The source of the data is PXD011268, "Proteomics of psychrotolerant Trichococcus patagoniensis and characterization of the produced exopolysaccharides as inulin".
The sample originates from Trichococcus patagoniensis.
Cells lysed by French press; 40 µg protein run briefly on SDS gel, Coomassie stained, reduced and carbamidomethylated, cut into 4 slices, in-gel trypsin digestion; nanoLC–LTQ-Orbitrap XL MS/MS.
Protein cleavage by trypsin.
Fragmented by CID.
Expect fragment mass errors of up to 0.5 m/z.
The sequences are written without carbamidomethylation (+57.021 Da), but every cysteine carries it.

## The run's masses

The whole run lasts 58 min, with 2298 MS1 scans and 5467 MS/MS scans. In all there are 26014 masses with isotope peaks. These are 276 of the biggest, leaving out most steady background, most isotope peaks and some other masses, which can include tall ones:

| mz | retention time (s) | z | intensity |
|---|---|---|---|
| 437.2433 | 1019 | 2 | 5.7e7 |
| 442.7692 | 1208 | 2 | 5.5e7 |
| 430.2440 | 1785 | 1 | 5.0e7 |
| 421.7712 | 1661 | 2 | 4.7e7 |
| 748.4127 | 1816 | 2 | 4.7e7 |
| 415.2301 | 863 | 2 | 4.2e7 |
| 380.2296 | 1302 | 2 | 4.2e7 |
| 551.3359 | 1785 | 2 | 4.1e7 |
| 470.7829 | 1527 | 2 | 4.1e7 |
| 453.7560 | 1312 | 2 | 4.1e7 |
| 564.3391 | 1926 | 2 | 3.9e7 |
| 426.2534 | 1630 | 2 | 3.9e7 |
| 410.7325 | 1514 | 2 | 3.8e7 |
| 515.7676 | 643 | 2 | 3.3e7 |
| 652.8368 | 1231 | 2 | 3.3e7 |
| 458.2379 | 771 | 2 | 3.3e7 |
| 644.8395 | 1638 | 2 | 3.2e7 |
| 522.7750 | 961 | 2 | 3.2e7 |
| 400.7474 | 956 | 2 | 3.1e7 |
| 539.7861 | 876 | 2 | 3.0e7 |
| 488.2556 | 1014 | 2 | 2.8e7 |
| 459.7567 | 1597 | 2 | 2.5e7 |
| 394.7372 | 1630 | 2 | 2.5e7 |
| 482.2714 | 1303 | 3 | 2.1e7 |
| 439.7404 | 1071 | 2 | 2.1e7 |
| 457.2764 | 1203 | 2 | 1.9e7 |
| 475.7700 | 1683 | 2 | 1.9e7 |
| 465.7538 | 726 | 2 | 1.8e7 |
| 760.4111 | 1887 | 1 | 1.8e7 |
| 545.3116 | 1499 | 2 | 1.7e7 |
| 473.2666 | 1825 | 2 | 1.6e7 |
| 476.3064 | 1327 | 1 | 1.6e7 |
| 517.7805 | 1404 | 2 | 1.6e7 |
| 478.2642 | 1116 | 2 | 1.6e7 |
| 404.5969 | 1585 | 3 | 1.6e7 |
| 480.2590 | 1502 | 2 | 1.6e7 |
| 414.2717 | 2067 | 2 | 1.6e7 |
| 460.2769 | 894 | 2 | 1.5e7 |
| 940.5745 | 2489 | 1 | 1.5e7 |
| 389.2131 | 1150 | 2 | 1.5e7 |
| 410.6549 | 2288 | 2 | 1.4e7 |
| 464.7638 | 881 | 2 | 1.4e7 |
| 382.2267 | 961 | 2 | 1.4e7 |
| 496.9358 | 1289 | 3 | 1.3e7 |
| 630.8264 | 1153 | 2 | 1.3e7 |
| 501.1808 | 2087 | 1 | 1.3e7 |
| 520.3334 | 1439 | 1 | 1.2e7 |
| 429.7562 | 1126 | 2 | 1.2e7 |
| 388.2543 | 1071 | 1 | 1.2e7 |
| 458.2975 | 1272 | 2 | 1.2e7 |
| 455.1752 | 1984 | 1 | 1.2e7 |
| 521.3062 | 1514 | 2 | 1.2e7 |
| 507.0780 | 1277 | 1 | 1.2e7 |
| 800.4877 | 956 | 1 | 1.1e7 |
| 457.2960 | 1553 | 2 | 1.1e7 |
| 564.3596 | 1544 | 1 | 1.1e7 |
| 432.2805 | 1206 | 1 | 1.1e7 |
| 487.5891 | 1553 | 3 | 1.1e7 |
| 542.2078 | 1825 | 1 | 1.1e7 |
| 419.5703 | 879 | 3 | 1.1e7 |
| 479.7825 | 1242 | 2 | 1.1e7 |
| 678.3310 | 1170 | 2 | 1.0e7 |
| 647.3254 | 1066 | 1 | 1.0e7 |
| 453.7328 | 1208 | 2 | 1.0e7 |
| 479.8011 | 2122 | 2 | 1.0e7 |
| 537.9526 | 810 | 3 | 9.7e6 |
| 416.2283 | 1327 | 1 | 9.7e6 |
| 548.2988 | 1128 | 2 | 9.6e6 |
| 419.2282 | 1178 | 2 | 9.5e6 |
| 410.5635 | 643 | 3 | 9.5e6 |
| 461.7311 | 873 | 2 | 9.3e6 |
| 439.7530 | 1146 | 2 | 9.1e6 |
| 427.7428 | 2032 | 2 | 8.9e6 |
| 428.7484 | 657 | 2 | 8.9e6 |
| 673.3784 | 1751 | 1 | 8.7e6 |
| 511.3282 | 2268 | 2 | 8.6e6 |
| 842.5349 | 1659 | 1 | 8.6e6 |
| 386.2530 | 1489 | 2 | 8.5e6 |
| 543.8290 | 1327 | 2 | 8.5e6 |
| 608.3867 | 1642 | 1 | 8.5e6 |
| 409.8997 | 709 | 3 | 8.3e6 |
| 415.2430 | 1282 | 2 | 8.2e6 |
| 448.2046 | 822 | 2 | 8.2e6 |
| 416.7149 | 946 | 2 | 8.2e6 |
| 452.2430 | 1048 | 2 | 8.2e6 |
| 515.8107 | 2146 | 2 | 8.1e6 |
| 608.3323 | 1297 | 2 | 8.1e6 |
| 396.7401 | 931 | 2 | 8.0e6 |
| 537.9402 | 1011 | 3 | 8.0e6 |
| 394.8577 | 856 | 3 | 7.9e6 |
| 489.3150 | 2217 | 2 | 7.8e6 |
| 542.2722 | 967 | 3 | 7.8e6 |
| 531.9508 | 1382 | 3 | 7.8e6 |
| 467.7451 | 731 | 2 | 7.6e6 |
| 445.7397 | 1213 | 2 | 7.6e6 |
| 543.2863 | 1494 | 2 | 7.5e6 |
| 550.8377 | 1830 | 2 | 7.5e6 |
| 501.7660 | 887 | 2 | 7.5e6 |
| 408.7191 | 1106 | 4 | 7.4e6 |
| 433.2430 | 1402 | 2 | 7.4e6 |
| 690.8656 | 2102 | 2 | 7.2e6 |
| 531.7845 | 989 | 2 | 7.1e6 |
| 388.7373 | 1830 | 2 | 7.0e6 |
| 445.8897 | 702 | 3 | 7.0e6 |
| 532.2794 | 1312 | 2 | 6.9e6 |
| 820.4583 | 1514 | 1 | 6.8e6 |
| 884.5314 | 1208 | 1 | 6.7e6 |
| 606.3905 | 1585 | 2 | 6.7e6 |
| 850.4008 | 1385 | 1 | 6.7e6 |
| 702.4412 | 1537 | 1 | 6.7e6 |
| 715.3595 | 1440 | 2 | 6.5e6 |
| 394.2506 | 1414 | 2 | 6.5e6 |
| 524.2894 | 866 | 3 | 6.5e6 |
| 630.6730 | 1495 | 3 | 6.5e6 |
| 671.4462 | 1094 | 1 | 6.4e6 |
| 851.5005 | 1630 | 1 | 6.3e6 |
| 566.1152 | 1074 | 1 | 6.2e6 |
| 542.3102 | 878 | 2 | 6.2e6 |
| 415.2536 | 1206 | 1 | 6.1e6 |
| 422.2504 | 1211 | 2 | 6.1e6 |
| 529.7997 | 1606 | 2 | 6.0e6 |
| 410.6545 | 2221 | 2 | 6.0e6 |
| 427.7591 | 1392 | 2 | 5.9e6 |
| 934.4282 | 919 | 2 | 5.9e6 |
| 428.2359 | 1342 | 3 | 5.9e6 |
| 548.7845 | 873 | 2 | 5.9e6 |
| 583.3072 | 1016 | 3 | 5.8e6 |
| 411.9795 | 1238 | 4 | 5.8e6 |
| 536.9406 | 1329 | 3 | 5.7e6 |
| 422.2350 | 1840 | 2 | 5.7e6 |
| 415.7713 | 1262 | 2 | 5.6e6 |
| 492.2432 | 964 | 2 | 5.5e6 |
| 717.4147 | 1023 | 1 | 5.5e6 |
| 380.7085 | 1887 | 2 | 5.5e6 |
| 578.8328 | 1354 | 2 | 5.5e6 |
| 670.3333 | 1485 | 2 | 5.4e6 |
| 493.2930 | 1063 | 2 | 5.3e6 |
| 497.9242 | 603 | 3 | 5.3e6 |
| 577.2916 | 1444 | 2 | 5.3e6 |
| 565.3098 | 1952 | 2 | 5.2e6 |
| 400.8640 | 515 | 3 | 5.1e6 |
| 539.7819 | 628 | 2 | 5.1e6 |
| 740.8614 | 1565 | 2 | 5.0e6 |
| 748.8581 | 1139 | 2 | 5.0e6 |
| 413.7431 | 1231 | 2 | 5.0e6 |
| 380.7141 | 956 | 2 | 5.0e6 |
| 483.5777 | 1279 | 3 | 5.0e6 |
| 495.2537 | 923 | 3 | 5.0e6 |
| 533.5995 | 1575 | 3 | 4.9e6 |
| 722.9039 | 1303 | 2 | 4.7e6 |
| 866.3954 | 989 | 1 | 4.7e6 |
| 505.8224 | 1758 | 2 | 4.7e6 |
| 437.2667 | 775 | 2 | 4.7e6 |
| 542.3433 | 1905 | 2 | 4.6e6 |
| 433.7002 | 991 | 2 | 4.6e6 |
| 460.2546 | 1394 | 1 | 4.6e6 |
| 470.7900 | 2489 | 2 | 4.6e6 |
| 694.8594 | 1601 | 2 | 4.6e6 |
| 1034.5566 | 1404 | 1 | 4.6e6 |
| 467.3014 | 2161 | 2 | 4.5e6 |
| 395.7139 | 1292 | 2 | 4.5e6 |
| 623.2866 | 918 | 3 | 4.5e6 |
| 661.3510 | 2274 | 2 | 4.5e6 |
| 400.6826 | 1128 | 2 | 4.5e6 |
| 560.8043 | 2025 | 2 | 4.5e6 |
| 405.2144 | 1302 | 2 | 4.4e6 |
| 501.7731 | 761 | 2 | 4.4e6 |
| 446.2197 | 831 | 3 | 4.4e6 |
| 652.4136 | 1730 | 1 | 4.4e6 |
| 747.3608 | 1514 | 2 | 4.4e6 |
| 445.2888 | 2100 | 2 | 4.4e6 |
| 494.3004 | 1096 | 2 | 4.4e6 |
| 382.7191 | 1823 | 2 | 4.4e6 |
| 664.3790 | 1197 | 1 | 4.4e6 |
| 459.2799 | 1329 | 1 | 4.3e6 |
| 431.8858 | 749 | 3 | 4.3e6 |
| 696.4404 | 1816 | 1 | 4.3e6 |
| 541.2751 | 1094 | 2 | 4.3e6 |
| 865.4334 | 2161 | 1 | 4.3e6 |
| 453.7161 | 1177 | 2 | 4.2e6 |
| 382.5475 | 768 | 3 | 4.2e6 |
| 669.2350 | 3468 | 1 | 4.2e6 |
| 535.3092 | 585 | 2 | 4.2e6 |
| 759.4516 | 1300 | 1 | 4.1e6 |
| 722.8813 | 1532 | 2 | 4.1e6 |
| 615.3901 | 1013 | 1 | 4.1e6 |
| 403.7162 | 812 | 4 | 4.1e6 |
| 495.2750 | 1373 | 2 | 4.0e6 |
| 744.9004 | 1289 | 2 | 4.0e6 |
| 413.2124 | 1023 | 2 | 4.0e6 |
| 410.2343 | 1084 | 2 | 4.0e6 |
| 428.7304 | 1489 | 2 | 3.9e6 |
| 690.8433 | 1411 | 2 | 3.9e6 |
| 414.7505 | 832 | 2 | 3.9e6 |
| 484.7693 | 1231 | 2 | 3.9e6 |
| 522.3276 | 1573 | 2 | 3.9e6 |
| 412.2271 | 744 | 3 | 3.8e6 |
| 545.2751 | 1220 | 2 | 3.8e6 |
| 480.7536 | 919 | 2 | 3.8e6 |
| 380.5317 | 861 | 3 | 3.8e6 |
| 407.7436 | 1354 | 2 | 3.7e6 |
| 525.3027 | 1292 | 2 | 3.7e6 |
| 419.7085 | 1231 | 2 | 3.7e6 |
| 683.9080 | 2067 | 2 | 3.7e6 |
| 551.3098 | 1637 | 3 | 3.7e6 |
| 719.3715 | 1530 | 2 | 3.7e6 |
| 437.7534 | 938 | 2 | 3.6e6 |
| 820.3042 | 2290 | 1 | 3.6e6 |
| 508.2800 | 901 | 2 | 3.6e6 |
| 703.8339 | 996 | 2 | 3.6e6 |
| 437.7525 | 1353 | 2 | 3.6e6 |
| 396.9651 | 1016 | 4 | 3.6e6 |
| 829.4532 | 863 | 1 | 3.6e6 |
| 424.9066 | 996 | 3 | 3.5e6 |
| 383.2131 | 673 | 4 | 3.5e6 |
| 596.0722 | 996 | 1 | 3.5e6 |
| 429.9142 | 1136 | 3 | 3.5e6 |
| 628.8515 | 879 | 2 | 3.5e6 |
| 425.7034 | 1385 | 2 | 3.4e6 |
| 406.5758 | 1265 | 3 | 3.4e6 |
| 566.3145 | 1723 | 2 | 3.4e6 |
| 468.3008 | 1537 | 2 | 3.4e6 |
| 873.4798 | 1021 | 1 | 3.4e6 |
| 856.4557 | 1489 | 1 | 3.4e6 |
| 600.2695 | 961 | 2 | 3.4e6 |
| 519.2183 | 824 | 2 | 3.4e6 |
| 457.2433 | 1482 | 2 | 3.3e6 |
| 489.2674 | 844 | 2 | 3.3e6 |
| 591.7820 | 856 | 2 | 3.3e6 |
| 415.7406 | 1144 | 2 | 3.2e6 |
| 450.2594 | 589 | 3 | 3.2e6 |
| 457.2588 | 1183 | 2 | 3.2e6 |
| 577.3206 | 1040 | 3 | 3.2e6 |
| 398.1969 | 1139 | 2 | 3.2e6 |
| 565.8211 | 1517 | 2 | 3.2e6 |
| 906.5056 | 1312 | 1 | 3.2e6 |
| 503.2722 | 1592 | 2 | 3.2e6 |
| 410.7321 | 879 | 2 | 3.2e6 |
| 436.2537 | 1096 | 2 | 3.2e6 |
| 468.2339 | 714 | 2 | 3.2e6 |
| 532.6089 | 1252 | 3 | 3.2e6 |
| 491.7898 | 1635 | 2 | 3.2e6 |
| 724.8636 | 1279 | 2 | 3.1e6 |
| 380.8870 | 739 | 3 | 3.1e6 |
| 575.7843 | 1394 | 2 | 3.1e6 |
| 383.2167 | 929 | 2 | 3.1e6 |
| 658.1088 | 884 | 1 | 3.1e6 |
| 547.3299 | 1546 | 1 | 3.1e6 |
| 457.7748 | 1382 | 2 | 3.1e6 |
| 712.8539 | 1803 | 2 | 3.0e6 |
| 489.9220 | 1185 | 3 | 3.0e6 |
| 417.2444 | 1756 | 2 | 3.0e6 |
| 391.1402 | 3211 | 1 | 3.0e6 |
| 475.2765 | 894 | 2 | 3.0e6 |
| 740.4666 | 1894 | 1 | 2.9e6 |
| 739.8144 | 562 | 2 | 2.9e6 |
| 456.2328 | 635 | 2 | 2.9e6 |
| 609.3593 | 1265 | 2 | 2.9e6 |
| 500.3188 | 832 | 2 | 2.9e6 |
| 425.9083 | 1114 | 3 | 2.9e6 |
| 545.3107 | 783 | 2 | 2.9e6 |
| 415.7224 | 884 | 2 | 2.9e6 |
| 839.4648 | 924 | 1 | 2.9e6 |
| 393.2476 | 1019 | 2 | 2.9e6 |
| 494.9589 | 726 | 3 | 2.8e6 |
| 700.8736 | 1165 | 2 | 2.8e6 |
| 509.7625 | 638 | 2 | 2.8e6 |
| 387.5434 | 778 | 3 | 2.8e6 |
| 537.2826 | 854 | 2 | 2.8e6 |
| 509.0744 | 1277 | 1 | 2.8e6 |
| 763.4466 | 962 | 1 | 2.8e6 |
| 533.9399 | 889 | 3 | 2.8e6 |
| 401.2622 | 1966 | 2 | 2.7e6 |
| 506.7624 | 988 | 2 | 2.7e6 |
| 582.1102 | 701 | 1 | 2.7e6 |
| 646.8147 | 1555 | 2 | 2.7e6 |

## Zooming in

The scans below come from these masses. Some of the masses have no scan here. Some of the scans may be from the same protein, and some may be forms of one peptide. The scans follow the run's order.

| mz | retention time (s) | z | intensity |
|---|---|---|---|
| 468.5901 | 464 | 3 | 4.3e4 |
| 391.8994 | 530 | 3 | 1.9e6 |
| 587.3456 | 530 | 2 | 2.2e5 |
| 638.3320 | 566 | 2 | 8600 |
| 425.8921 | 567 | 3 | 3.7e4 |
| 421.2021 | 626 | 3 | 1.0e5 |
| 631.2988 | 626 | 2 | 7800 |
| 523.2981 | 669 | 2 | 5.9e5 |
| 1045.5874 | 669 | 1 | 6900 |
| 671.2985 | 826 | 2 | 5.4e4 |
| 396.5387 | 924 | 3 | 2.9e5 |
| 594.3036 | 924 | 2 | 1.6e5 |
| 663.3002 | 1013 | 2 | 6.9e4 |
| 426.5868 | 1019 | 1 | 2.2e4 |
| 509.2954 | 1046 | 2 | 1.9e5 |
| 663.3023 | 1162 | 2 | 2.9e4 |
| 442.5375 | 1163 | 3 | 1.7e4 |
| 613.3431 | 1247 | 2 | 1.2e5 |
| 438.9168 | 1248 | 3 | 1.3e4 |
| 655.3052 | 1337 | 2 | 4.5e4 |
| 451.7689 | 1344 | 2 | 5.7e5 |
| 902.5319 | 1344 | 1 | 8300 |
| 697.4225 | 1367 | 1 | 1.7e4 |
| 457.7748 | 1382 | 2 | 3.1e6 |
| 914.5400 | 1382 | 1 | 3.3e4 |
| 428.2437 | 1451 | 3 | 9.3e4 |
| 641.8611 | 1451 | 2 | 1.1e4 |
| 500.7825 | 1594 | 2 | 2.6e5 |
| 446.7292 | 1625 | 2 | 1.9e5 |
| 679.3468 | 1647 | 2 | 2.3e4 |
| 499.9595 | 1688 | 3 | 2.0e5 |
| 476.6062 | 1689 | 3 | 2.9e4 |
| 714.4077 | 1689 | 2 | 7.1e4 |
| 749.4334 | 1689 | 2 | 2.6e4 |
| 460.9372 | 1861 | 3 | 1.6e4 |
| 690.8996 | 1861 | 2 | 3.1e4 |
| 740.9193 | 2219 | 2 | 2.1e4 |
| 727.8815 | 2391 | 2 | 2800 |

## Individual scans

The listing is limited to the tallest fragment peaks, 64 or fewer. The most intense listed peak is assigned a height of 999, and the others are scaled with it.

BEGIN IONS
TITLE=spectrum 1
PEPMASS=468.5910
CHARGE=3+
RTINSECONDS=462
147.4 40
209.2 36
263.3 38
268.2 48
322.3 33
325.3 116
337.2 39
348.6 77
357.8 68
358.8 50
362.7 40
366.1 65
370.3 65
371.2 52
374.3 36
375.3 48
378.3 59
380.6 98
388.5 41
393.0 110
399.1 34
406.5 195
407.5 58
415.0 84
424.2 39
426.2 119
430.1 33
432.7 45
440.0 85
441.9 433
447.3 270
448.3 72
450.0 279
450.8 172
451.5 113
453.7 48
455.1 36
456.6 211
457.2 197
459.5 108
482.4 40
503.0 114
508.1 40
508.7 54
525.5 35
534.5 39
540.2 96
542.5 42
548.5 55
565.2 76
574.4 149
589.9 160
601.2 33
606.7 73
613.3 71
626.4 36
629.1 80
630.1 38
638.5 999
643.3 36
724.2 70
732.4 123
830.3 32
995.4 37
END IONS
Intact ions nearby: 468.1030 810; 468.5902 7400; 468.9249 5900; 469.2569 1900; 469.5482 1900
Peaks accounted for: 374.3 y3 +VKK, 574.4 y5 +AE, 732.4 y7 +SA, 440.0 y8++ +M(ox), 540.2 y10++ +AE, 589.9 y11++ +V, 638.5 y12++ +P, 426.2 y12+++, 325.3 b3 +KPV, 380.6 b7++, 830.3 b8 +A, 451.5 b9++ +A, 209.2 b2-NH3, 378.3 b4-H2O
Best match: KPVAEM(ox)SAAEVKK
How sure: 99%
From: Ribonuclease P protein component (rnpA, A0A2T5IIM3)

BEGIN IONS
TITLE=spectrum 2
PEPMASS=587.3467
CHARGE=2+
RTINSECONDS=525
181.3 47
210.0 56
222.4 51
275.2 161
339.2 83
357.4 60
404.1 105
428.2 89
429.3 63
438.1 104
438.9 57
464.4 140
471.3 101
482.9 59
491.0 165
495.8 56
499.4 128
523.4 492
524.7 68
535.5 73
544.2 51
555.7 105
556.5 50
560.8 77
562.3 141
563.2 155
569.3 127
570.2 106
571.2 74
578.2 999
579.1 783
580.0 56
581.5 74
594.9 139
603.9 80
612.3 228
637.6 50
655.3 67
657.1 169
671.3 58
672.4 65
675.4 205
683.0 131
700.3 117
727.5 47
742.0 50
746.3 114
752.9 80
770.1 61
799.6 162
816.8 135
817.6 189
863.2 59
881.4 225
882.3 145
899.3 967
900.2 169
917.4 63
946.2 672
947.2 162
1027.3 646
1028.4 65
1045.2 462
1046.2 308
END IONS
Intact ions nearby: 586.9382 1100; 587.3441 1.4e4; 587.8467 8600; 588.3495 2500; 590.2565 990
Peaks accounted for: 275.2 y2 +KK, 404.1 y3 +E, 491.0 y4 +S, 562.3 y5 +A, 675.4 y6 +L, 746.3 y7 +A, 946.2 y9 +EA, 1045.2 y10 +V, 523.4 y10++, 428.2 b4, 612.3 b6 +AL, 770.1 b8 +AS, 899.3 b9 +E, 1027.3 b10 +K, 544.2 y5-H2O, 657.1 y6-H2O, 210.0 b2-H2O, 881.4 b9-H2O, 655.3 a7, 578.2 precursor-H2O++, 882.3 b9-H2O isotope, 900.2 b9 isotope, 947.2 y9 isotope, 1046.2 y10 isotope
Best match: KVEAALASEKK
How sure: 99%
From: Small ribosomal subunit protein uS19 (rpsS, A0A2T5IP91)

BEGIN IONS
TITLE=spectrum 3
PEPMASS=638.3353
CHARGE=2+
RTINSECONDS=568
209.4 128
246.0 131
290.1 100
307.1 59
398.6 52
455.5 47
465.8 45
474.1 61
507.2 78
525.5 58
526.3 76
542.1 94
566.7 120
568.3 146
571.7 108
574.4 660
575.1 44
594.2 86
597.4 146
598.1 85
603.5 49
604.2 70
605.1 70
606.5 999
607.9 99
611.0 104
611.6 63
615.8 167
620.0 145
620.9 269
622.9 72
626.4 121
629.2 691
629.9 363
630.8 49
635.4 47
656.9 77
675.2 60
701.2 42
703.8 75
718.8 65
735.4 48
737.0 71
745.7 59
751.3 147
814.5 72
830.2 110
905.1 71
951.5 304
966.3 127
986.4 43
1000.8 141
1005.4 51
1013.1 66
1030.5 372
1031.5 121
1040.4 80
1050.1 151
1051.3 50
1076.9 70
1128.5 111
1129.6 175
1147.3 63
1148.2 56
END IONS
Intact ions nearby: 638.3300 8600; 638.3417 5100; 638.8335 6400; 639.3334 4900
Relative to scan 1, this peptide measures about 128.10 Da lighter. Recurring here: scan 1's b8. Moved by the same mass, divided by the ion's charge: that scan's y3 to 246.0 (y2 here), y7 to 604.2 (y6 here), y12++ to 574.4 (y11++ here).
Peaks accounted for: 246.0 y2 +VK, 604.2 y6, 751.3 y7 +M(ox), 951.5 y9 +AE, 574.4 y11++ +PV, 830.2 b8, 1030.5 b10 +AE, 1129.6 b11 +V, 307.1 b3-H2O, 507.2 b5-H2O, 629.2 precursor-H2O++, 1031.5 b10 isotope
Best match: KPVAEM(ox)SAAEVK
How sure: 99%
From: Ribonuclease P protein component (rnpA, A0A2T5IIM3)

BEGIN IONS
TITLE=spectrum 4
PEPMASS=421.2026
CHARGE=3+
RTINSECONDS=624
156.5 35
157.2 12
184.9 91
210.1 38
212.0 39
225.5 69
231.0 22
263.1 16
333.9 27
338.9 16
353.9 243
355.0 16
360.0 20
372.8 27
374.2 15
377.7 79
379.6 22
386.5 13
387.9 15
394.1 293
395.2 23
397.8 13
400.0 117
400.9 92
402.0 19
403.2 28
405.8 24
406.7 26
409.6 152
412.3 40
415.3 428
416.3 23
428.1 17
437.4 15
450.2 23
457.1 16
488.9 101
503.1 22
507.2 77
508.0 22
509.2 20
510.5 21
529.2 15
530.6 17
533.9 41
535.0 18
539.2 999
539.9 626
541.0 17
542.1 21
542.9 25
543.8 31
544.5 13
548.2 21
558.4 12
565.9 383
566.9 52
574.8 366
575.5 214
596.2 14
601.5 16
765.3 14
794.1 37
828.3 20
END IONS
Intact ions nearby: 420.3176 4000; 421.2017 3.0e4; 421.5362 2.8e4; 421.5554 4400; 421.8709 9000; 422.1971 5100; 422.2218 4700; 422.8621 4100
Peaks accounted for: 450.2 y3 +M(ox)KR, 488.9 y7++, 539.2 y8++ +T, 574.8 y9++ +A, 184.9 b2 +LA, 353.9 y8-H2O+++, 565.9 y9-H2O++
Best match: LATM(ox)YSEM(ox)KR
How sure: 99%
From: Adenylosuccinate lyase (C8U37_11340, A0A2T5IIG7)

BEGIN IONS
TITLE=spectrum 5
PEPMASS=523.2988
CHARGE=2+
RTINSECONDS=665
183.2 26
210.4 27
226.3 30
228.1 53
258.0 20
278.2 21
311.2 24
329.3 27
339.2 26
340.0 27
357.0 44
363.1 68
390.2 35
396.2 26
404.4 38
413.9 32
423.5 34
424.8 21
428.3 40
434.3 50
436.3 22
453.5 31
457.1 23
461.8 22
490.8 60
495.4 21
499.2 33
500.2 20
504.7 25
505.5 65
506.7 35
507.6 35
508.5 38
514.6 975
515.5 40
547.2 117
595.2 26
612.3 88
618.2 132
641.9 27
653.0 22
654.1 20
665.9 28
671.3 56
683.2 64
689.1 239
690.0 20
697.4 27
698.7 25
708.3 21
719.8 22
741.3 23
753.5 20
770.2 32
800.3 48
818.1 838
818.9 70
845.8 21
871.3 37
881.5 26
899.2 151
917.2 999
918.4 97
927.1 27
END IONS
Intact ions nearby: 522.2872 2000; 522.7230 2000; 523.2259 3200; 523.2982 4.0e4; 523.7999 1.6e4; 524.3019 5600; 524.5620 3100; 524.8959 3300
Relative to scan 2, this peptide measures about 128.10 Da lighter. Shared peaks include that scan's b6, b8 and b9. Shifted by that mass: scan 2's y4 to 363.1 (y3 here), y5 to 434.3 (y4 here), y6 to 547.2 (y5 here), y7 to 618.2 (y6 here), y9 to 818.1 (y8 here).
Peaks accounted for: 363.1 y3 +SEK, 434.3 y4 +A, 547.2 y5 +L, 618.2 y6 +A, 689.1 y7 +A, 818.1 y8 +E, 917.2 y9 +V, 228.1 b2 +KV, 357.0 b3 +E, 499.2 b5 +AA, 612.3 b6 +L, 683.2 b7 +A, 770.2 b8 +S, 899.2 b9 +E, 258.0 y2-H2O, 800.3 y8-H2O, 339.2 b3-H2O, 340.0 b3-NH3, 595.2 b6-NH3, 514.6 precursor-H2O++, 690.0 y7 isotope, 818.9 y8 isotope, 918.4 y9 isotope
Best match: KVEAALASEK
How sure: 99%
From: Small ribosomal subunit protein uS19 (rpsS, A0A2T5IP91)

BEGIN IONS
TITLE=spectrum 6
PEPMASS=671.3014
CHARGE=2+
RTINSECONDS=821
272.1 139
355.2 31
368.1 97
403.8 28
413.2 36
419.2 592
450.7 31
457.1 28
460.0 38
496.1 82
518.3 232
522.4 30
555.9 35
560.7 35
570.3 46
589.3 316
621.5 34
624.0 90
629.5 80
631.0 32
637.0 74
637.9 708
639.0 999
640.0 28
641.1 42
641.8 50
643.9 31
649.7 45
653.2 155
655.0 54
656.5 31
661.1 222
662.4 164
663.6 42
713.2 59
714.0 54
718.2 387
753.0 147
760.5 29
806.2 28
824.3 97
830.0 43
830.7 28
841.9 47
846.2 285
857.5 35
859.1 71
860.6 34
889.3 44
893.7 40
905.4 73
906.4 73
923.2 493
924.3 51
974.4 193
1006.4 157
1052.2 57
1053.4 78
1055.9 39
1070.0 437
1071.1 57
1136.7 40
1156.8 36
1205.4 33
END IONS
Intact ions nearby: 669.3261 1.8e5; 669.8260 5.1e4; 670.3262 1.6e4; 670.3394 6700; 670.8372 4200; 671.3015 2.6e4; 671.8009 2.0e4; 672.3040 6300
Peaks accounted for: 272.1 y2 +PR, 419.2 y3 +M(ox), 518.3 y4 +V, 589.3 y5 +A, 718.2 y6 +E, 846.2 y7 +Q, 974.4 y8 +Q, 368.1 b3 +M(ox)GY, 496.1 b4 +Q, 624.0 b5 +Q, 753.0 b6 +E, 824.3 b7 +A, 923.2 b8 +V, 806.2 b7-H2O, 905.4 b8-H2O, 906.4 b8-NH3, 1052.2 b9-H2O, 1053.4 b9-NH3, 662.4 precursor-H2O++, 924.3 b8 isotope
Best match: M(ox)GYQQEAVM(ox)PR
How sure: 99%
From: RimJ/RimL family protein N-acetyltransferase (C8U37_12334, A0A2T5IBS1)

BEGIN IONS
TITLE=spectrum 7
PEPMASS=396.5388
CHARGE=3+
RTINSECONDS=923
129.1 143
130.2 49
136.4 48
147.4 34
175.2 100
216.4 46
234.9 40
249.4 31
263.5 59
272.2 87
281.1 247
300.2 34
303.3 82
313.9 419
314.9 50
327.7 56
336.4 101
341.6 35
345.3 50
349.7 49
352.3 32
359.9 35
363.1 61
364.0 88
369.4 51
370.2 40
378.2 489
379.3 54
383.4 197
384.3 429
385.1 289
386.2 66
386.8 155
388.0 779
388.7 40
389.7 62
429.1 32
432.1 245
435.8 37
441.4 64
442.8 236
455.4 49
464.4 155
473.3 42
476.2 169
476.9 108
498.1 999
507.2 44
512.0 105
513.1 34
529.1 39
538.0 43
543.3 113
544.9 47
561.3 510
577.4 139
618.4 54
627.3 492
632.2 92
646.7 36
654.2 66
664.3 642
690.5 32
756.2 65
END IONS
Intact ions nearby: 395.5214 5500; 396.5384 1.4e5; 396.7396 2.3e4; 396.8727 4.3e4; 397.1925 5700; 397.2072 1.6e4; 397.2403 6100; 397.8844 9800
Peaks accounted for: 175.2 y1 +R, 303.3 y2 +Q, 432.1 y3 +E, 561.3 y4 +E, 281.1 y4++, 627.3 b5, 313.9 b5++, 756.2 b6 +E, 272.2 y4-H2O++, 129.1 a1, 498.1 b4 or b8-H2O++
Best match: RIDIEEEQR
How sure: 99%
From: DNA-binding response OmpR family regulator (C8U37_10722, A0A2T5ILF3)

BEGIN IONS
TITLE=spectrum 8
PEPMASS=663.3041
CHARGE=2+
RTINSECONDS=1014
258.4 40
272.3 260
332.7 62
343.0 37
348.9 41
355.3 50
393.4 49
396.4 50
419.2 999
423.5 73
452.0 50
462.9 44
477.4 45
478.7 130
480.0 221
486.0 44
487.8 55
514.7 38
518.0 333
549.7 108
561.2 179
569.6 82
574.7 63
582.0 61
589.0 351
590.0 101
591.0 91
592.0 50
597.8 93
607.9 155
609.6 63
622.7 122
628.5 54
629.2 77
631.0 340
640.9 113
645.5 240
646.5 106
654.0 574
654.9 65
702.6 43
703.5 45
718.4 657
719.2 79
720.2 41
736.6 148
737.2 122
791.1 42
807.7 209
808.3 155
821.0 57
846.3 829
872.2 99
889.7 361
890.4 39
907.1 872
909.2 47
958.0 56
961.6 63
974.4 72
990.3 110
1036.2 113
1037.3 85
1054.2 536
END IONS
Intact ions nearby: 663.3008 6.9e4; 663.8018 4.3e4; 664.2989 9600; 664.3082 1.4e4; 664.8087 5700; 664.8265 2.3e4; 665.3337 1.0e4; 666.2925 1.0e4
Against scan 6, this peptide measures about 15.99 Da lighter. Recurring here: scan 6's y3, y4, y5, y6, y7 and y8. Shifted by that mass: that scan's b4 to 480.0, b5 to 607.9, b6 to 737.2, b7 to 808.3, b8 to 907.1.
Peaks accounted for: 419.2 y3 +M(ox)PR, 518.0 y4 +V, 589.0 y5 +A, 718.4 y6 +E, 846.3 y7 +Q, 974.4 y8 +Q, 487.8 y8++, 569.6 y9++ +Y, 597.8 y10++ +G, 480.0 b4, 607.9 b5 +Q, 737.2 b6 +E, 808.3 b7 +A, 907.1 b8 +V, 1054.2 b9 +M(ox), 478.7 y8-H2O++, 791.1 b7-NH3, 1036.2 b9-H2O, 452.0 a4, 654.0 precursor-H2O++, 590.0 y5 isotope
Best match: MGYQQEAVM(ox)PR
How sure: 99%
From: RimJ/RimL family protein N-acetyltransferase (C8U37_12334, A0A2T5IBS1)

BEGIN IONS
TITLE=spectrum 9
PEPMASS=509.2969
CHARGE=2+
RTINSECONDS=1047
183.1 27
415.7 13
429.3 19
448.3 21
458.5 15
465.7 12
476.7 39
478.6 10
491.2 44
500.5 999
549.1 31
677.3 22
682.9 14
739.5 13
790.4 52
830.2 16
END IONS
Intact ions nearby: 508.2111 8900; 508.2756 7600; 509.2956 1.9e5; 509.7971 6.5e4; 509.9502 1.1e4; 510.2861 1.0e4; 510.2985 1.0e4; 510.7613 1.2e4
Peaks accounted for: 448.3 y3 +WSR, 549.1 y4 +T, 677.3 y5 +K, 790.4 y6 +I, 500.5 precursor-H2O++
Best match: QVIKTWSR
How sure: 99%
From: Small ribosomal subunit protein uS19 (rpsS, A0A2T5IP91)

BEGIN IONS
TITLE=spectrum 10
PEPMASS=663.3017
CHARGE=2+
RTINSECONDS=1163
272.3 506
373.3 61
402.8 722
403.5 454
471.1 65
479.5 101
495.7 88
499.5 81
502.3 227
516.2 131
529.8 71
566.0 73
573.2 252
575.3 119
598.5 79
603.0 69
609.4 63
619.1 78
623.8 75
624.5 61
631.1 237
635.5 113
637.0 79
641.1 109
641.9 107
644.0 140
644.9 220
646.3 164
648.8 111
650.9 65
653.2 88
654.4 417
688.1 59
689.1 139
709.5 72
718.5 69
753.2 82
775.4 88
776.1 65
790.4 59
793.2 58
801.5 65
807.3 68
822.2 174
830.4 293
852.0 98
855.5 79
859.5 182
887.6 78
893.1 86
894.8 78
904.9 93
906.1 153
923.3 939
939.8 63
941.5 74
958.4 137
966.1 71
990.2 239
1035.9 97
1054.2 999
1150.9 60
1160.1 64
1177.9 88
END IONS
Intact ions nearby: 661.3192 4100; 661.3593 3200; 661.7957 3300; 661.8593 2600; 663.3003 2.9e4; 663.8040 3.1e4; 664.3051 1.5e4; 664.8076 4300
Compared with scan 6, the neutral mass is about 16.00 Da lighter. Shared peaks include scan 6's b6, b8 and y2. Shifted by that mass: scan 6's y3 to 402.8, y4 to 502.3, y5 to 573.2, y7 to 830.4, y8 to 958.4.
Peaks accounted for: 272.3 y2 +PR, 402.8 y3 +M, 502.3 y4 +V, 573.2 y5 +A, 830.4 y7 +QE, 958.4 y8 +Q, 753.2 b6, 923.3 b8 +AV, 1054.2 b9 +M, 941.5 y8-NH3, 807.3 b7-NH3, 654.4 precursor-H2O++
Best match: M(ox)GYQQEAVMPR
How sure: 99%
From: RimJ/RimL family protein N-acetyltransferase (C8U37_12334, A0A2T5IBS1)

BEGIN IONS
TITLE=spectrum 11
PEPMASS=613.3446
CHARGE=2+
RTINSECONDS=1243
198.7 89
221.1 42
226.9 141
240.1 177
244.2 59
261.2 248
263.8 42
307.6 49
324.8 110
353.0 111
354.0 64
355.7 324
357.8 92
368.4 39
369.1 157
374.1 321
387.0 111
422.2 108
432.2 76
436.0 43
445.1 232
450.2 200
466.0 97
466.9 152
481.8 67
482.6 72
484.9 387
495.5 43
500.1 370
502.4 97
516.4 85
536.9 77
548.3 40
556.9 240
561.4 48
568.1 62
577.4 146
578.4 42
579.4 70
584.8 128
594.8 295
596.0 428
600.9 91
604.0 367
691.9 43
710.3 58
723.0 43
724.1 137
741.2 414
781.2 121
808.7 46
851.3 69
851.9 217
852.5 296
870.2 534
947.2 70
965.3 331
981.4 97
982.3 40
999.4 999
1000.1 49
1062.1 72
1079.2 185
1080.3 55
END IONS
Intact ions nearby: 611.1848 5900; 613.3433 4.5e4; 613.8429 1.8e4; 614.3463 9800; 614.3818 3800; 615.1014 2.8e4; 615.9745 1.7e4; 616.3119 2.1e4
Peaks accounted for: 374.1 y3 +LNK, 445.1 y4 +A, 741.2 y7 +QPA, 870.2 y8 +E, 999.4 y9 +E, 500.1 y9++, 556.9 y10++ +L, 226.9 b2 +LL, 484.9 b4 +EE, 710.3 b6 +QP, 781.2 b7 +A, 965.3 b9 +AL, 1079.2 b10 +N, 724.1 y7-NH3, 466.9 b4-H2O, 947.2 b9-H2O, 604.0 precursor-H2O++, 1080.3 b10 isotope
Best match: LLEEQPAALNK
How sure: 98%
From: SNF2 family DNA or RNA helicase (C8U37_10916, A0A2T5IKA2)

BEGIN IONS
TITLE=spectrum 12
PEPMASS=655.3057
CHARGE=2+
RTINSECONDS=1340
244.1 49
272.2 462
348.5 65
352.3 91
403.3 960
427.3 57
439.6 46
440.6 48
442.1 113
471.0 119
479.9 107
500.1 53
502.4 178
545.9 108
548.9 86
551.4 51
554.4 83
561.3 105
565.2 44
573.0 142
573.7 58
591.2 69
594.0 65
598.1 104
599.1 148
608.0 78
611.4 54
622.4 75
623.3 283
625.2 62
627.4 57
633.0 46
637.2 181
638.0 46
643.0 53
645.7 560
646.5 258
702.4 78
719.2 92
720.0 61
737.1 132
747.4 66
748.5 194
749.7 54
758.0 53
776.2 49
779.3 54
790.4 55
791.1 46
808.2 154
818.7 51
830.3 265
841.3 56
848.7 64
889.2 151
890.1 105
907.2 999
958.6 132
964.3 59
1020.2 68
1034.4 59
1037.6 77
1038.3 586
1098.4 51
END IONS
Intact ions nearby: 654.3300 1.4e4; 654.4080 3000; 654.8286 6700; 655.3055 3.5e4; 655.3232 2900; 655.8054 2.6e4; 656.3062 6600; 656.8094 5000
Relative to scan 10, this peptide measures about 15.99 Da lighter. Shared peaks include scan 10's y2, y4, y5, y7 and y8. Shifted by that mass: that scan's b6 to 737.1, b8 to 907.2, b9 to 1038.3.
Peaks accounted for: 272.2 y2 +PR, 403.3 y3 +M, 502.4 y4 +V, 573.0 y5 +A, 702.4 y6 +E, 830.3 y7 +Q, 958.6 y8 +Q, 561.3 y9++ +Y, 479.9 b4, 608.0 b5 +Q, 737.1 b6 +E, 808.2 b7 +A, 907.2 b8 +V, 1038.3 b9 +M, 591.2 b5-NH3, 719.2 b6-H2O, 791.1 b7-NH3, 889.2 b8-H2O, 1020.2 b9-H2O, 890.1 b8-H2O isotope
Best match: MGYQQEAVMPR
How sure: 99%
From: RimJ/RimL family protein N-acetyltransferase (C8U37_12334, A0A2T5IBS1)

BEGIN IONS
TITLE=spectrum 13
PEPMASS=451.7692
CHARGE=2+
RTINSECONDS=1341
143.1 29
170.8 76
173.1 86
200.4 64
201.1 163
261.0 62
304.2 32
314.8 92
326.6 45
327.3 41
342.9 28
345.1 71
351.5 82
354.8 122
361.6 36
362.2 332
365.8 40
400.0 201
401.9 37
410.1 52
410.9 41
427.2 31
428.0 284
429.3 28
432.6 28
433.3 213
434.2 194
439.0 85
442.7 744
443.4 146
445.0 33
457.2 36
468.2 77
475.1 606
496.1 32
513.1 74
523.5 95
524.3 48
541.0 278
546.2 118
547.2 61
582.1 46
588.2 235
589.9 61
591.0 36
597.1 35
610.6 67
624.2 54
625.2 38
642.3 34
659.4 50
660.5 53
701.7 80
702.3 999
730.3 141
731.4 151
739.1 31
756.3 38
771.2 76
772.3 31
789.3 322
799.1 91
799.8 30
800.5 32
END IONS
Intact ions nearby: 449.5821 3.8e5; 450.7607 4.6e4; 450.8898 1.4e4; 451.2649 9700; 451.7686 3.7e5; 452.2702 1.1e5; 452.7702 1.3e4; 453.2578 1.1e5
Peaks accounted for: 261.0 y2 +NK, 362.2 y3 +T, 475.1 y4 +L, 588.2 y5 +L, 702.3 y6 +N, 351.5 y6++, 789.3 y7 +S, 201.1 b2 +LS, 314.8 b3 +N, 428.0 b4 +L, 541.0 b5 +L, 642.3 b6 +T, 756.3 b7 +N, 345.1 y3-NH3, 457.2 y4-H2O, 410.1 b4-H2O, 624.2 b6-H2O, 173.1 a2, 442.7 precursor-H2O++
Best match: LSNLLTNK
How sure: 99%
From: Ribonuclease P protein component (rnpA, A0A2T5IIM3)

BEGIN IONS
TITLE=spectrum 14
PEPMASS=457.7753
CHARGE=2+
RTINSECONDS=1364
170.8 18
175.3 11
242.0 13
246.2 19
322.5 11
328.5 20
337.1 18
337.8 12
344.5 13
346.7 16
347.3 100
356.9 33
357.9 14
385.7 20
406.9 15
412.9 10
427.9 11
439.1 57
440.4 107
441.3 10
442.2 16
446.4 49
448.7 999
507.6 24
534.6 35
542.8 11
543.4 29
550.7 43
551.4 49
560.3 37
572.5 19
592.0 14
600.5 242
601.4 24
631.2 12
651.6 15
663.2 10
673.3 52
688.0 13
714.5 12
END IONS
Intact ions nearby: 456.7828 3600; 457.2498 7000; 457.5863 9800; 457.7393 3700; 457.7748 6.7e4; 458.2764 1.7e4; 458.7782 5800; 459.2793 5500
Peaks accounted for: 347.3 y3 +TAR, 446.4 y4 +V, 560.3 y5 +N, 543.4 y5-NH3, 328.5 y6-H2O++, 551.4 b5-NH3, 448.7 precursor-H2O++
Best match: QLLNVTAR
How sure: 99%
From: SNF2 family DNA or RNA helicase (C8U37_10916, A0A2T5IKA2)

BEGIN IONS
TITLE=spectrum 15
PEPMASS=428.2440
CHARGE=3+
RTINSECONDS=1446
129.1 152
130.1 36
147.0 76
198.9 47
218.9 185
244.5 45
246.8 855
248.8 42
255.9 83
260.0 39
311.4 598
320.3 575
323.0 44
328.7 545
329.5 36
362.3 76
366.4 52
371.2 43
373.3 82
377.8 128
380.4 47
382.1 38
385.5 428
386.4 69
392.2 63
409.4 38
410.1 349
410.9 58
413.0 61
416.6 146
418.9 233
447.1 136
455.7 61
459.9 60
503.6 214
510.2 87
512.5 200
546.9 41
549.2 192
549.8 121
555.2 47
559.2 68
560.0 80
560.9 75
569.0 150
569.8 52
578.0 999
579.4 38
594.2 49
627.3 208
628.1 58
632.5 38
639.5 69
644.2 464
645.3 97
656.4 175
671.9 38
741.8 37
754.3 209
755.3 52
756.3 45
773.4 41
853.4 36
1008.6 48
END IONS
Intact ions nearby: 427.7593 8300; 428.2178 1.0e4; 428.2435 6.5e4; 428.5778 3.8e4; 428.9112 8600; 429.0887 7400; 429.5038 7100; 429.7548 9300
Peaks accounted for: 147.0 y1 +K, 260.0 y2 +I, 373.3 y3 +L, 510.2 y4 +H, 320.3 y5++ +E, 754.3 y6 +D, 377.8 y6++, 853.4 y7 +V, 549.2 y9++ +PF, 578.0 y10++ +G, 385.5 y10+++, 644.2 b6, 773.4 b7 +E, 455.7 b8++ +H, 512.5 b9++ +L, 129.1 y1-H2O, 255.9 y4++ or b5-H2O++, 447.1 b8-NH3++ or b8-H2O++, 503.6 b9-NH3++ or b9-H2O++, 569.0 b10++ or y10-H2O++, 645.3 b6 isotope
Best match: KGPFVDEHLIK
How sure: 99%
From: Small ribosomal subunit protein uS19 (rpsS, A0A2T5IP91)

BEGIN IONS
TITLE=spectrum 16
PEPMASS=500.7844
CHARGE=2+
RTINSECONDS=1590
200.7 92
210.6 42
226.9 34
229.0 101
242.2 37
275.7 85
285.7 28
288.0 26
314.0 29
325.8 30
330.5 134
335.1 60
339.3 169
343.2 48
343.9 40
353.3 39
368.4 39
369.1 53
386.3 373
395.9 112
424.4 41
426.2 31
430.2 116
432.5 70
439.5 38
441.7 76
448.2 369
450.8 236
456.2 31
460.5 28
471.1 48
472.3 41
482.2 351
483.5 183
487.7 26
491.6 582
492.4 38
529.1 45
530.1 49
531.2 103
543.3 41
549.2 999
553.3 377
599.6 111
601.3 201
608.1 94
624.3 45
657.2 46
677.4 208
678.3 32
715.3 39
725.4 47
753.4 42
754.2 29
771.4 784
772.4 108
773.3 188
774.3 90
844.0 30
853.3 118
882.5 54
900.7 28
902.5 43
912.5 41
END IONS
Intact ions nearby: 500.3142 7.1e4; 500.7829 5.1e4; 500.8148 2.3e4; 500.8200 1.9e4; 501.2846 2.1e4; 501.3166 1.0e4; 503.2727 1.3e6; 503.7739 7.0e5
Against scan 9, the neutral mass is about 17.02 Da lighter. The peaks in common include that scan's y3, y4 and y5.
Peaks accounted for: 448.2 y3 +WSR, 549.2 y4 +T, 677.4 y5 +K, 339.3 y5++, 395.9 y6++ +I, 553.3 b5, 430.2 y3-H2O, 531.2 y4-H2O, 773.3 y6-NH3, 491.6 precursor-H2O++, 678.3 y5 isotope, 774.3 y6-NH3 isotope
Best match: (pyro)-QVIKTWSR
How sure: 85%
From: Small ribosomal subunit protein uS19 (rpsS, A0A2T5IP91)

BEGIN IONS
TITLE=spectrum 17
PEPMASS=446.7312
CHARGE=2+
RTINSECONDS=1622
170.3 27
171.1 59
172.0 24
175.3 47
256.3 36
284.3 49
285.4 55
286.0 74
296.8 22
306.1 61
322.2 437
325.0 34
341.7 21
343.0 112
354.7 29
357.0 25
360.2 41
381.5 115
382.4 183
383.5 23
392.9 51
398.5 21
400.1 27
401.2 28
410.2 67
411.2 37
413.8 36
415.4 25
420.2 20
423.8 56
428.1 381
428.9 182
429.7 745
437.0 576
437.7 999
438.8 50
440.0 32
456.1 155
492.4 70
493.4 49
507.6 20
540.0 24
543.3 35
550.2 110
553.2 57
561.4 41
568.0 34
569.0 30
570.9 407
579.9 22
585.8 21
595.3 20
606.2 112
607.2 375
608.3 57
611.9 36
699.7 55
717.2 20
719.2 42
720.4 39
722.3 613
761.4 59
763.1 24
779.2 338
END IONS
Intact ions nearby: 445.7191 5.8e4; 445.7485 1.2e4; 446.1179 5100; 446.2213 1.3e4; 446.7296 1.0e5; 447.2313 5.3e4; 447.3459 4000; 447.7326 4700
Peaks accounted for: 322.2 y2 +FR, 437.0 y3 +D, 550.2 y4 +I, 607.2 y5 +G, 722.3 y6 +D, 779.2 y7 +G, 171.1 b2 +LG, 286.0 b3 +D, 343.0 b4 +G, 456.1 b5 +I, 570.9 b6 +D, 325.0 b4-H2O, 553.2 b6-H2O, 381.5 y7-H2O++ or y7-NH3++, 437.7 precursor-H2O++, 608.3 y5 isotope
Best match: LGDGIDFR
How sure: 99%
From: SNF2 family DNA or RNA helicase (C8U37_10916, A0A2T5IKA2)

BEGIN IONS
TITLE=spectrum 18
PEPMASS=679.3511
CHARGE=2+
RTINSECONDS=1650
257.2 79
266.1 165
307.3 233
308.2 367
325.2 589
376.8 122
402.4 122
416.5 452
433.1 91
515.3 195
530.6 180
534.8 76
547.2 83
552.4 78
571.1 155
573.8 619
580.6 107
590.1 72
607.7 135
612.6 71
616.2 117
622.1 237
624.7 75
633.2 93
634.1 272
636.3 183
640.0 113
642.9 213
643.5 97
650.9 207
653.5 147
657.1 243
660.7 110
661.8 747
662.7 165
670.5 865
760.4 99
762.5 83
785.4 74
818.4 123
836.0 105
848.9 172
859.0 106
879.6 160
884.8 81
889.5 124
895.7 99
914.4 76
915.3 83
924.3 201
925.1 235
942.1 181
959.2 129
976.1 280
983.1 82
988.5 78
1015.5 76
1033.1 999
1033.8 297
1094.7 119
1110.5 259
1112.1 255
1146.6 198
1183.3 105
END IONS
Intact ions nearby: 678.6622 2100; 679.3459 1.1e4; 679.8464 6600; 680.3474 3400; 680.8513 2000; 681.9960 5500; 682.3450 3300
Peaks accounted for: 416.5 y4, 515.3 y5 +V, 760.4 y7 +NM, 889.5 y8 +E, 1033.1 y10 +GS, 1146.6 y11 +I, 573.8 y11++, 325.2 b3 +NPI, 1015.5 y10-H2O, 308.2 b3-NH3, 924.3 b9-H2O, 914.4 a9, 670.5 precursor-H2O++
Best match: NPIGSENMVGLAR
How sure: 99%
From: Adenylosuccinate lyase (C8U37_11340, A0A2T5IIG7)

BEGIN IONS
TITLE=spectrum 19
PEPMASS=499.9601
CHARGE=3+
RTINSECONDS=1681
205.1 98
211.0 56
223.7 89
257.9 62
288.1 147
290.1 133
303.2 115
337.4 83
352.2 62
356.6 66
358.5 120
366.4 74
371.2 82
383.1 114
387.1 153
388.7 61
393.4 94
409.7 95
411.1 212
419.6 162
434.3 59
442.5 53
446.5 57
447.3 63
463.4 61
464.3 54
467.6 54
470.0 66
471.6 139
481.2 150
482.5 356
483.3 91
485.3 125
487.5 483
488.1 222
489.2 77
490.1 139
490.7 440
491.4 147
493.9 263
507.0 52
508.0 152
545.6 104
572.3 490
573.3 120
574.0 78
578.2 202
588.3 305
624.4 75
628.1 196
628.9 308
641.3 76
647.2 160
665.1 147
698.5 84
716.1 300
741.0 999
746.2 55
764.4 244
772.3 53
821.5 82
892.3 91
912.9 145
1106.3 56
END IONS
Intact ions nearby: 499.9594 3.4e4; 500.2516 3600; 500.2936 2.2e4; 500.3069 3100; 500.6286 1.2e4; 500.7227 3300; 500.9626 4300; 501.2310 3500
Peaks accounted for: 588.3 y5, 716.1 y7 +GA, 358.5 y7++, 572.3 y12++, 628.9 y13++ +I, 628.1 b13++, 641.3 y6-H2O, 764.4 b8-H2O, 821.5 b9-H2O, 487.5 y10++ or y4, 493.9 precursor-H2O+++
Best match: QLIGLASVGATDKPK
How sure: 90%
From: RimJ/RimL family protein N-acetyltransferase (C8U37_12334, A0A2T5IBS1)

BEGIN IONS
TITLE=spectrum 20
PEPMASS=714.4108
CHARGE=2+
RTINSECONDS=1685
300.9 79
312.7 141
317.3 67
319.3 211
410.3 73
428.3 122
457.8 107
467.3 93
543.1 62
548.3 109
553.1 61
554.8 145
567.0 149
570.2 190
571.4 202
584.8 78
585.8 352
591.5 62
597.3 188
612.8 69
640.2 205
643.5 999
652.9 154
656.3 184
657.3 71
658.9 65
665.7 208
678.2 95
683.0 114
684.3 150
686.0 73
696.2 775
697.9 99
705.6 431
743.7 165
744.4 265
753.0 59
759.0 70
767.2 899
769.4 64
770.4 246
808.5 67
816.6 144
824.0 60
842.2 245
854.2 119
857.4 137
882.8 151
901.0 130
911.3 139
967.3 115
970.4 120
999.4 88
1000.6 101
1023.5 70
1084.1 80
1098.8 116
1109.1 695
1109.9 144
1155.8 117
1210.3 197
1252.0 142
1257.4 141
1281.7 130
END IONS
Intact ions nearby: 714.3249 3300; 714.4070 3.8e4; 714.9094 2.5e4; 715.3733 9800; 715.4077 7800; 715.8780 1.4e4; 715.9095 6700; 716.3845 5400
Peaks accounted for: 319.3 y3 +TAK, 643.5 y7, 744.4 y8 +T, 857.4 y9 +L, 970.4 y10 +I, 571.4 b6, 684.3 b7 +L, 1281.7 b14, 584.8 y12-H2O++, 553.1 b6-H2O, 767.2 b8-H2O, 543.1 a6, 705.6 precursor-H2O++
Best match: VAASEILTGPAVTAK
How sure: 99%
From: 6-phosphogluconate dehydrogenase, decarboxylating (C8U37_10721, A0A2T5ILF1)

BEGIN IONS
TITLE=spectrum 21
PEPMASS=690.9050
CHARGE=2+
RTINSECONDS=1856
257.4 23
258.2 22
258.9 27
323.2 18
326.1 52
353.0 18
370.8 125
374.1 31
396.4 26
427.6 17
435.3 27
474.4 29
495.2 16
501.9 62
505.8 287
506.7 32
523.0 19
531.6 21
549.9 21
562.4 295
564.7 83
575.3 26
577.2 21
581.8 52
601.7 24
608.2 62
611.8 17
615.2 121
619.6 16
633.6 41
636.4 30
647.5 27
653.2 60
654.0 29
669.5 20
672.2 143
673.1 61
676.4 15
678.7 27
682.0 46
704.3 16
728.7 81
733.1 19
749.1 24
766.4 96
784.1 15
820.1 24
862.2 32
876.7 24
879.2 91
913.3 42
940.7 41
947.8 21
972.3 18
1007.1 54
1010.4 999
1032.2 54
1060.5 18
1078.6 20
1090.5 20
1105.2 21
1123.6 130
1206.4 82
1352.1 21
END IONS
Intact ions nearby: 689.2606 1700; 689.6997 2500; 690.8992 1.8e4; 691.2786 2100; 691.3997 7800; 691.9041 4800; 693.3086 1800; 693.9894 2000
Peaks accounted for: 374.1 y3 +AQR, 501.9 y4 +Q, 615.2 y5 +I, 913.3 y8 +ANI, 1010.4 y9 +P, 505.8 y9++, 1123.6 y10 +L, 562.4 y10++, 370.8 b4, 653.2 b7 +PAN, 766.4 b8 +I, 879.2 b9 +I, 1078.6 b11 +QA, 1206.4 b12 +Q, 353.0 b4-H2O, 749.1 b8-NH3, 862.2 b9-NH3, 654.0 b7 isotope
Best match: SAVLPANIIQAQR
How sure: 99%
From: 6-phosphogluconate dehydrogenase, decarboxylating (C8U37_10721, A0A2T5ILF1)

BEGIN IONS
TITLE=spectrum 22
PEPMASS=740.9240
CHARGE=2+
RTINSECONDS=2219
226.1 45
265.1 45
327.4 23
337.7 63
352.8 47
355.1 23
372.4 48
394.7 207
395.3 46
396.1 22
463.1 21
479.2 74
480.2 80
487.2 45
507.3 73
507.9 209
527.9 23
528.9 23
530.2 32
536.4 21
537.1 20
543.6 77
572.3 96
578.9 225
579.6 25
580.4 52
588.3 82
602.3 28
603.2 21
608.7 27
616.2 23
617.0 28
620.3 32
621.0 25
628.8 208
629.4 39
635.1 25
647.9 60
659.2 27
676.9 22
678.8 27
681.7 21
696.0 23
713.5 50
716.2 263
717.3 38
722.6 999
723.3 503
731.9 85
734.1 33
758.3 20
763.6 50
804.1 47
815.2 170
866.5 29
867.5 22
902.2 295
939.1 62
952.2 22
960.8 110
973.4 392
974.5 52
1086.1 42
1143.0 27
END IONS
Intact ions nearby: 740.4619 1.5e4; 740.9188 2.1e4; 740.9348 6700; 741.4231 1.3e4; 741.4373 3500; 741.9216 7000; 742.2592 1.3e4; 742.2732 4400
Compared with scan 19, this peptide measures about 17.03 Da lighter. Shared peaks include scan 19's y5, y7, y12++ and y13++.
Peaks accounted for: 588.3 y5, 659.2 y6 +A, 716.2 y7 +G, 815.2 y8 +V, 902.2 y9 +S, 973.4 y10 +A, 572.3 y12++ +GL, 628.8 y13++ +I, 507.9 b5, 578.9 b6 +A, 355.1 y3-NH3, 480.2 a5, 731.9 precursor-H2O++, 717.3 y7 isotope, 974.5 y10 isotope
Best match: (pyro)-QLIGLASVGATDKPK
How sure: 99%
From: RimJ/RimL family protein N-acetyltransferase (C8U37_12334, A0A2T5IBS1)

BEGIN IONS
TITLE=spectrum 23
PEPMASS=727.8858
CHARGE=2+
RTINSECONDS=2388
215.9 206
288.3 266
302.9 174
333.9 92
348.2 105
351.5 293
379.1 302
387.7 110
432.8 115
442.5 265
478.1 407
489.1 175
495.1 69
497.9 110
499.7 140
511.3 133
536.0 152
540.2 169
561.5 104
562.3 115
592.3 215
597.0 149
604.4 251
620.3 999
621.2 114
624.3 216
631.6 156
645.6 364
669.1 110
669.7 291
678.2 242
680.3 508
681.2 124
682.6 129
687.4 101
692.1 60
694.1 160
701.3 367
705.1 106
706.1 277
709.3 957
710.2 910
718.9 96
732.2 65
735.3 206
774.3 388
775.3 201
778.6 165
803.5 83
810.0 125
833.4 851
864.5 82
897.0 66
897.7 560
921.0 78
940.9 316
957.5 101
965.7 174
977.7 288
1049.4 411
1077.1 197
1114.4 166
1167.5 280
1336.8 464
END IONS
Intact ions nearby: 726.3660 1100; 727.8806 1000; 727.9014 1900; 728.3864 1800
Peaks accounted for: 288.3 y2 +LR, 645.6 y5 +FPL, 732.2 y6 +S, 833.4 y7 +T, 977.7 y9 +GS, 620.3 y11++ +YV, 215.9 b2 +TN, 379.1 b3 +Y, 478.1 b4 +V, 957.5 b9, 1167.5 b11 +PL, 604.4 b6-H2O, 706.1 b7-NH3, 718.9 precursor-H2O++
Best match: TNYVGSTSFPLLR
How sure: 99%
From: Glycosyltransferase involved in cell wall biosynthesis (C8U37_10238, A0A2T5IQ25)

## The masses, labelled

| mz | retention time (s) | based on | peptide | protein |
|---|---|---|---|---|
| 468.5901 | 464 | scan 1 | KPVAEM(ox)SAAEVKK | rnpA |
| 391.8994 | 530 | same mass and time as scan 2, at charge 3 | KVEAALASEKK | rpsS |
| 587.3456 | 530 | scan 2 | KVEAALASEKK | rpsS |
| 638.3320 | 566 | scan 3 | KPVAEM(ox)SAAEVK | rnpA |
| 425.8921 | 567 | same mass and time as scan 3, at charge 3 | KPVAEM(ox)SAAEVK | rnpA |
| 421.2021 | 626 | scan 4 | LATM(ox)YSEM(ox)KR | Adenylosuccinate lyase (A0A2T5IIG7) |
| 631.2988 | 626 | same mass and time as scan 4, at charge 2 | LATM(ox)YSEM(ox)KR | Adenylosuccinate lyase (A0A2T5IIG7) |
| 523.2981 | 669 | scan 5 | KVEAALASEK | rpsS |
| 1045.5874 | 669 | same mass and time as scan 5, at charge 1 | KVEAALASEK | rpsS |
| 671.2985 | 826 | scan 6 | M(ox)GYQQEAVM(ox)PR | RimJ/RimL family protein N-acetyltransferase (A0A2T5IBS1) |
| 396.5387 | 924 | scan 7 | RIDIEEEQR | DNA-binding response OmpR family regulator (A0A2T5ILF3) |
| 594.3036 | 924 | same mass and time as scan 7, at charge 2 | RIDIEEEQR | DNA-binding response OmpR family regulator (A0A2T5ILF3) |
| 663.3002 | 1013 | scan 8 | MGYQQEAVM(ox)PR | RimJ/RimL family protein N-acetyltransferase (A0A2T5IBS1) |
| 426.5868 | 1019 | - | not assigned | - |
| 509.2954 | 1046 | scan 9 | QVIKTWSR | rpsS |
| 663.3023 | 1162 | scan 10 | M(ox)GYQQEAVMPR | RimJ/RimL family protein N-acetyltransferase (A0A2T5IBS1) |
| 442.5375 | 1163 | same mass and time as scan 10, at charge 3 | M(ox)GYQQEAVMPR | RimJ/RimL family protein N-acetyltransferase (A0A2T5IBS1) |
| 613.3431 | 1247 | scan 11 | LLEEQPAALNK | SNF2 family DNA or RNA helicase (A0A2T5IKA2) |
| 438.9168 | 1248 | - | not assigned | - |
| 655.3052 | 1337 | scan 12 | MGYQQEAVMPR | RimJ/RimL family protein N-acetyltransferase (A0A2T5IBS1) |
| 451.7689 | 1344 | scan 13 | LSNLLTNK | rnpA |
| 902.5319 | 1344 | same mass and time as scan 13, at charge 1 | LSNLLTNK | rnpA |
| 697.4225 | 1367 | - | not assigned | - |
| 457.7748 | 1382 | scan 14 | QLLNVTAR | SNF2 family DNA or RNA helicase (A0A2T5IKA2) |
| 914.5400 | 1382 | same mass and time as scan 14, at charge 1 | QLLNVTAR | SNF2 family DNA or RNA helicase (A0A2T5IKA2) |
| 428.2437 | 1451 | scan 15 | KGPFVDEHLIK | rpsS |
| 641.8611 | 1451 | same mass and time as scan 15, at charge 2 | KGPFVDEHLIK | rpsS |
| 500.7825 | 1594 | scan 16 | (pyro)-QVIKTWSR | rpsS |
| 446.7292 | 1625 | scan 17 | LGDGIDFR | SNF2 family DNA or RNA helicase (A0A2T5IKA2) |
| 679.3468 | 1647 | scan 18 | NPIGSENMVGLAR | Adenylosuccinate lyase (A0A2T5IIG7) |
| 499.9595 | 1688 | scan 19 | QLIGLASVGATDKPK | RimJ/RimL family protein N-acetyltransferase (A0A2T5IBS1) |
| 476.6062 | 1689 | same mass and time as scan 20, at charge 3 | VAASEILTGPAVTAK | 6-phosphogluconate dehydrogenase, decarboxylating (A0A2T5ILF1) |
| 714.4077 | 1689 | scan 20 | VAASEILTGPAVTAK | 6-phosphogluconate dehydrogenase, decarboxylating (A0A2T5ILF1) |
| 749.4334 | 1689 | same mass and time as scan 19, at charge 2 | QLIGLASVGATDKPK | RimJ/RimL family protein N-acetyltransferase (A0A2T5IBS1) |
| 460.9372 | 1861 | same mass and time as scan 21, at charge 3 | SAVLPANIIQAQR | 6-phosphogluconate dehydrogenase, decarboxylating (A0A2T5ILF1) |
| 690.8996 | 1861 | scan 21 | SAVLPANIIQAQR | 6-phosphogluconate dehydrogenase, decarboxylating (A0A2T5ILF1) |
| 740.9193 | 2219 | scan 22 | (pyro)-QLIGLASVGATDKPK | RimJ/RimL family protein N-acetyltransferase (A0A2T5IBS1) |
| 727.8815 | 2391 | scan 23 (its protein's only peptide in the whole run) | TNYVGSTSFPLLR | Glycosyltransferase involved in cell wall biosynthesis (A0A2T5IQ25) (rests on one peptide) |

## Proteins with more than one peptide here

- Scans 1, 3 and 13: 3 peptides of Ribonuclease P protein component (rnpA, A0A2T5IIM3). These scans cover residues 87-99 and 107-114 of its 114 residues.
- Scans 2, 5, 9, 15 and 16: 4 peptides of Small ribosomal subunit protein uS19 (rpsS, A0A2T5IP91). These scans cover residues 7-36 of its 93 residues.
- Scans 4 and 18: 2 peptides of Adenylosuccinate lyase (C8U37_11340, A0A2T5IIG7). These scans cover residues 154-163 and 270-282 of its 432 residues.
- Scans 6, 8, 10, 12, 19 and 22: 2 peptides of RimJ/RimL family protein N-acetyltransferase (C8U37_12334, A0A2T5IBS1). These scans cover residues 75-89 and 148-158 of its 177 residues.
- Scans 11, 14 and 17: 3 peptides of SNF2 family DNA or RNA helicase (C8U37_10916, A0A2T5IKA2). These scans cover residues 190-197 and 215-233 of its 1074 residues.
- Scans 20 and 21: 2 peptides of 6-phosphogluconate dehydrogenase, decarboxylating (C8U37_10721, A0A2T5ILF1). These scans cover residues 298-312 and 436-448 of its 478 residues.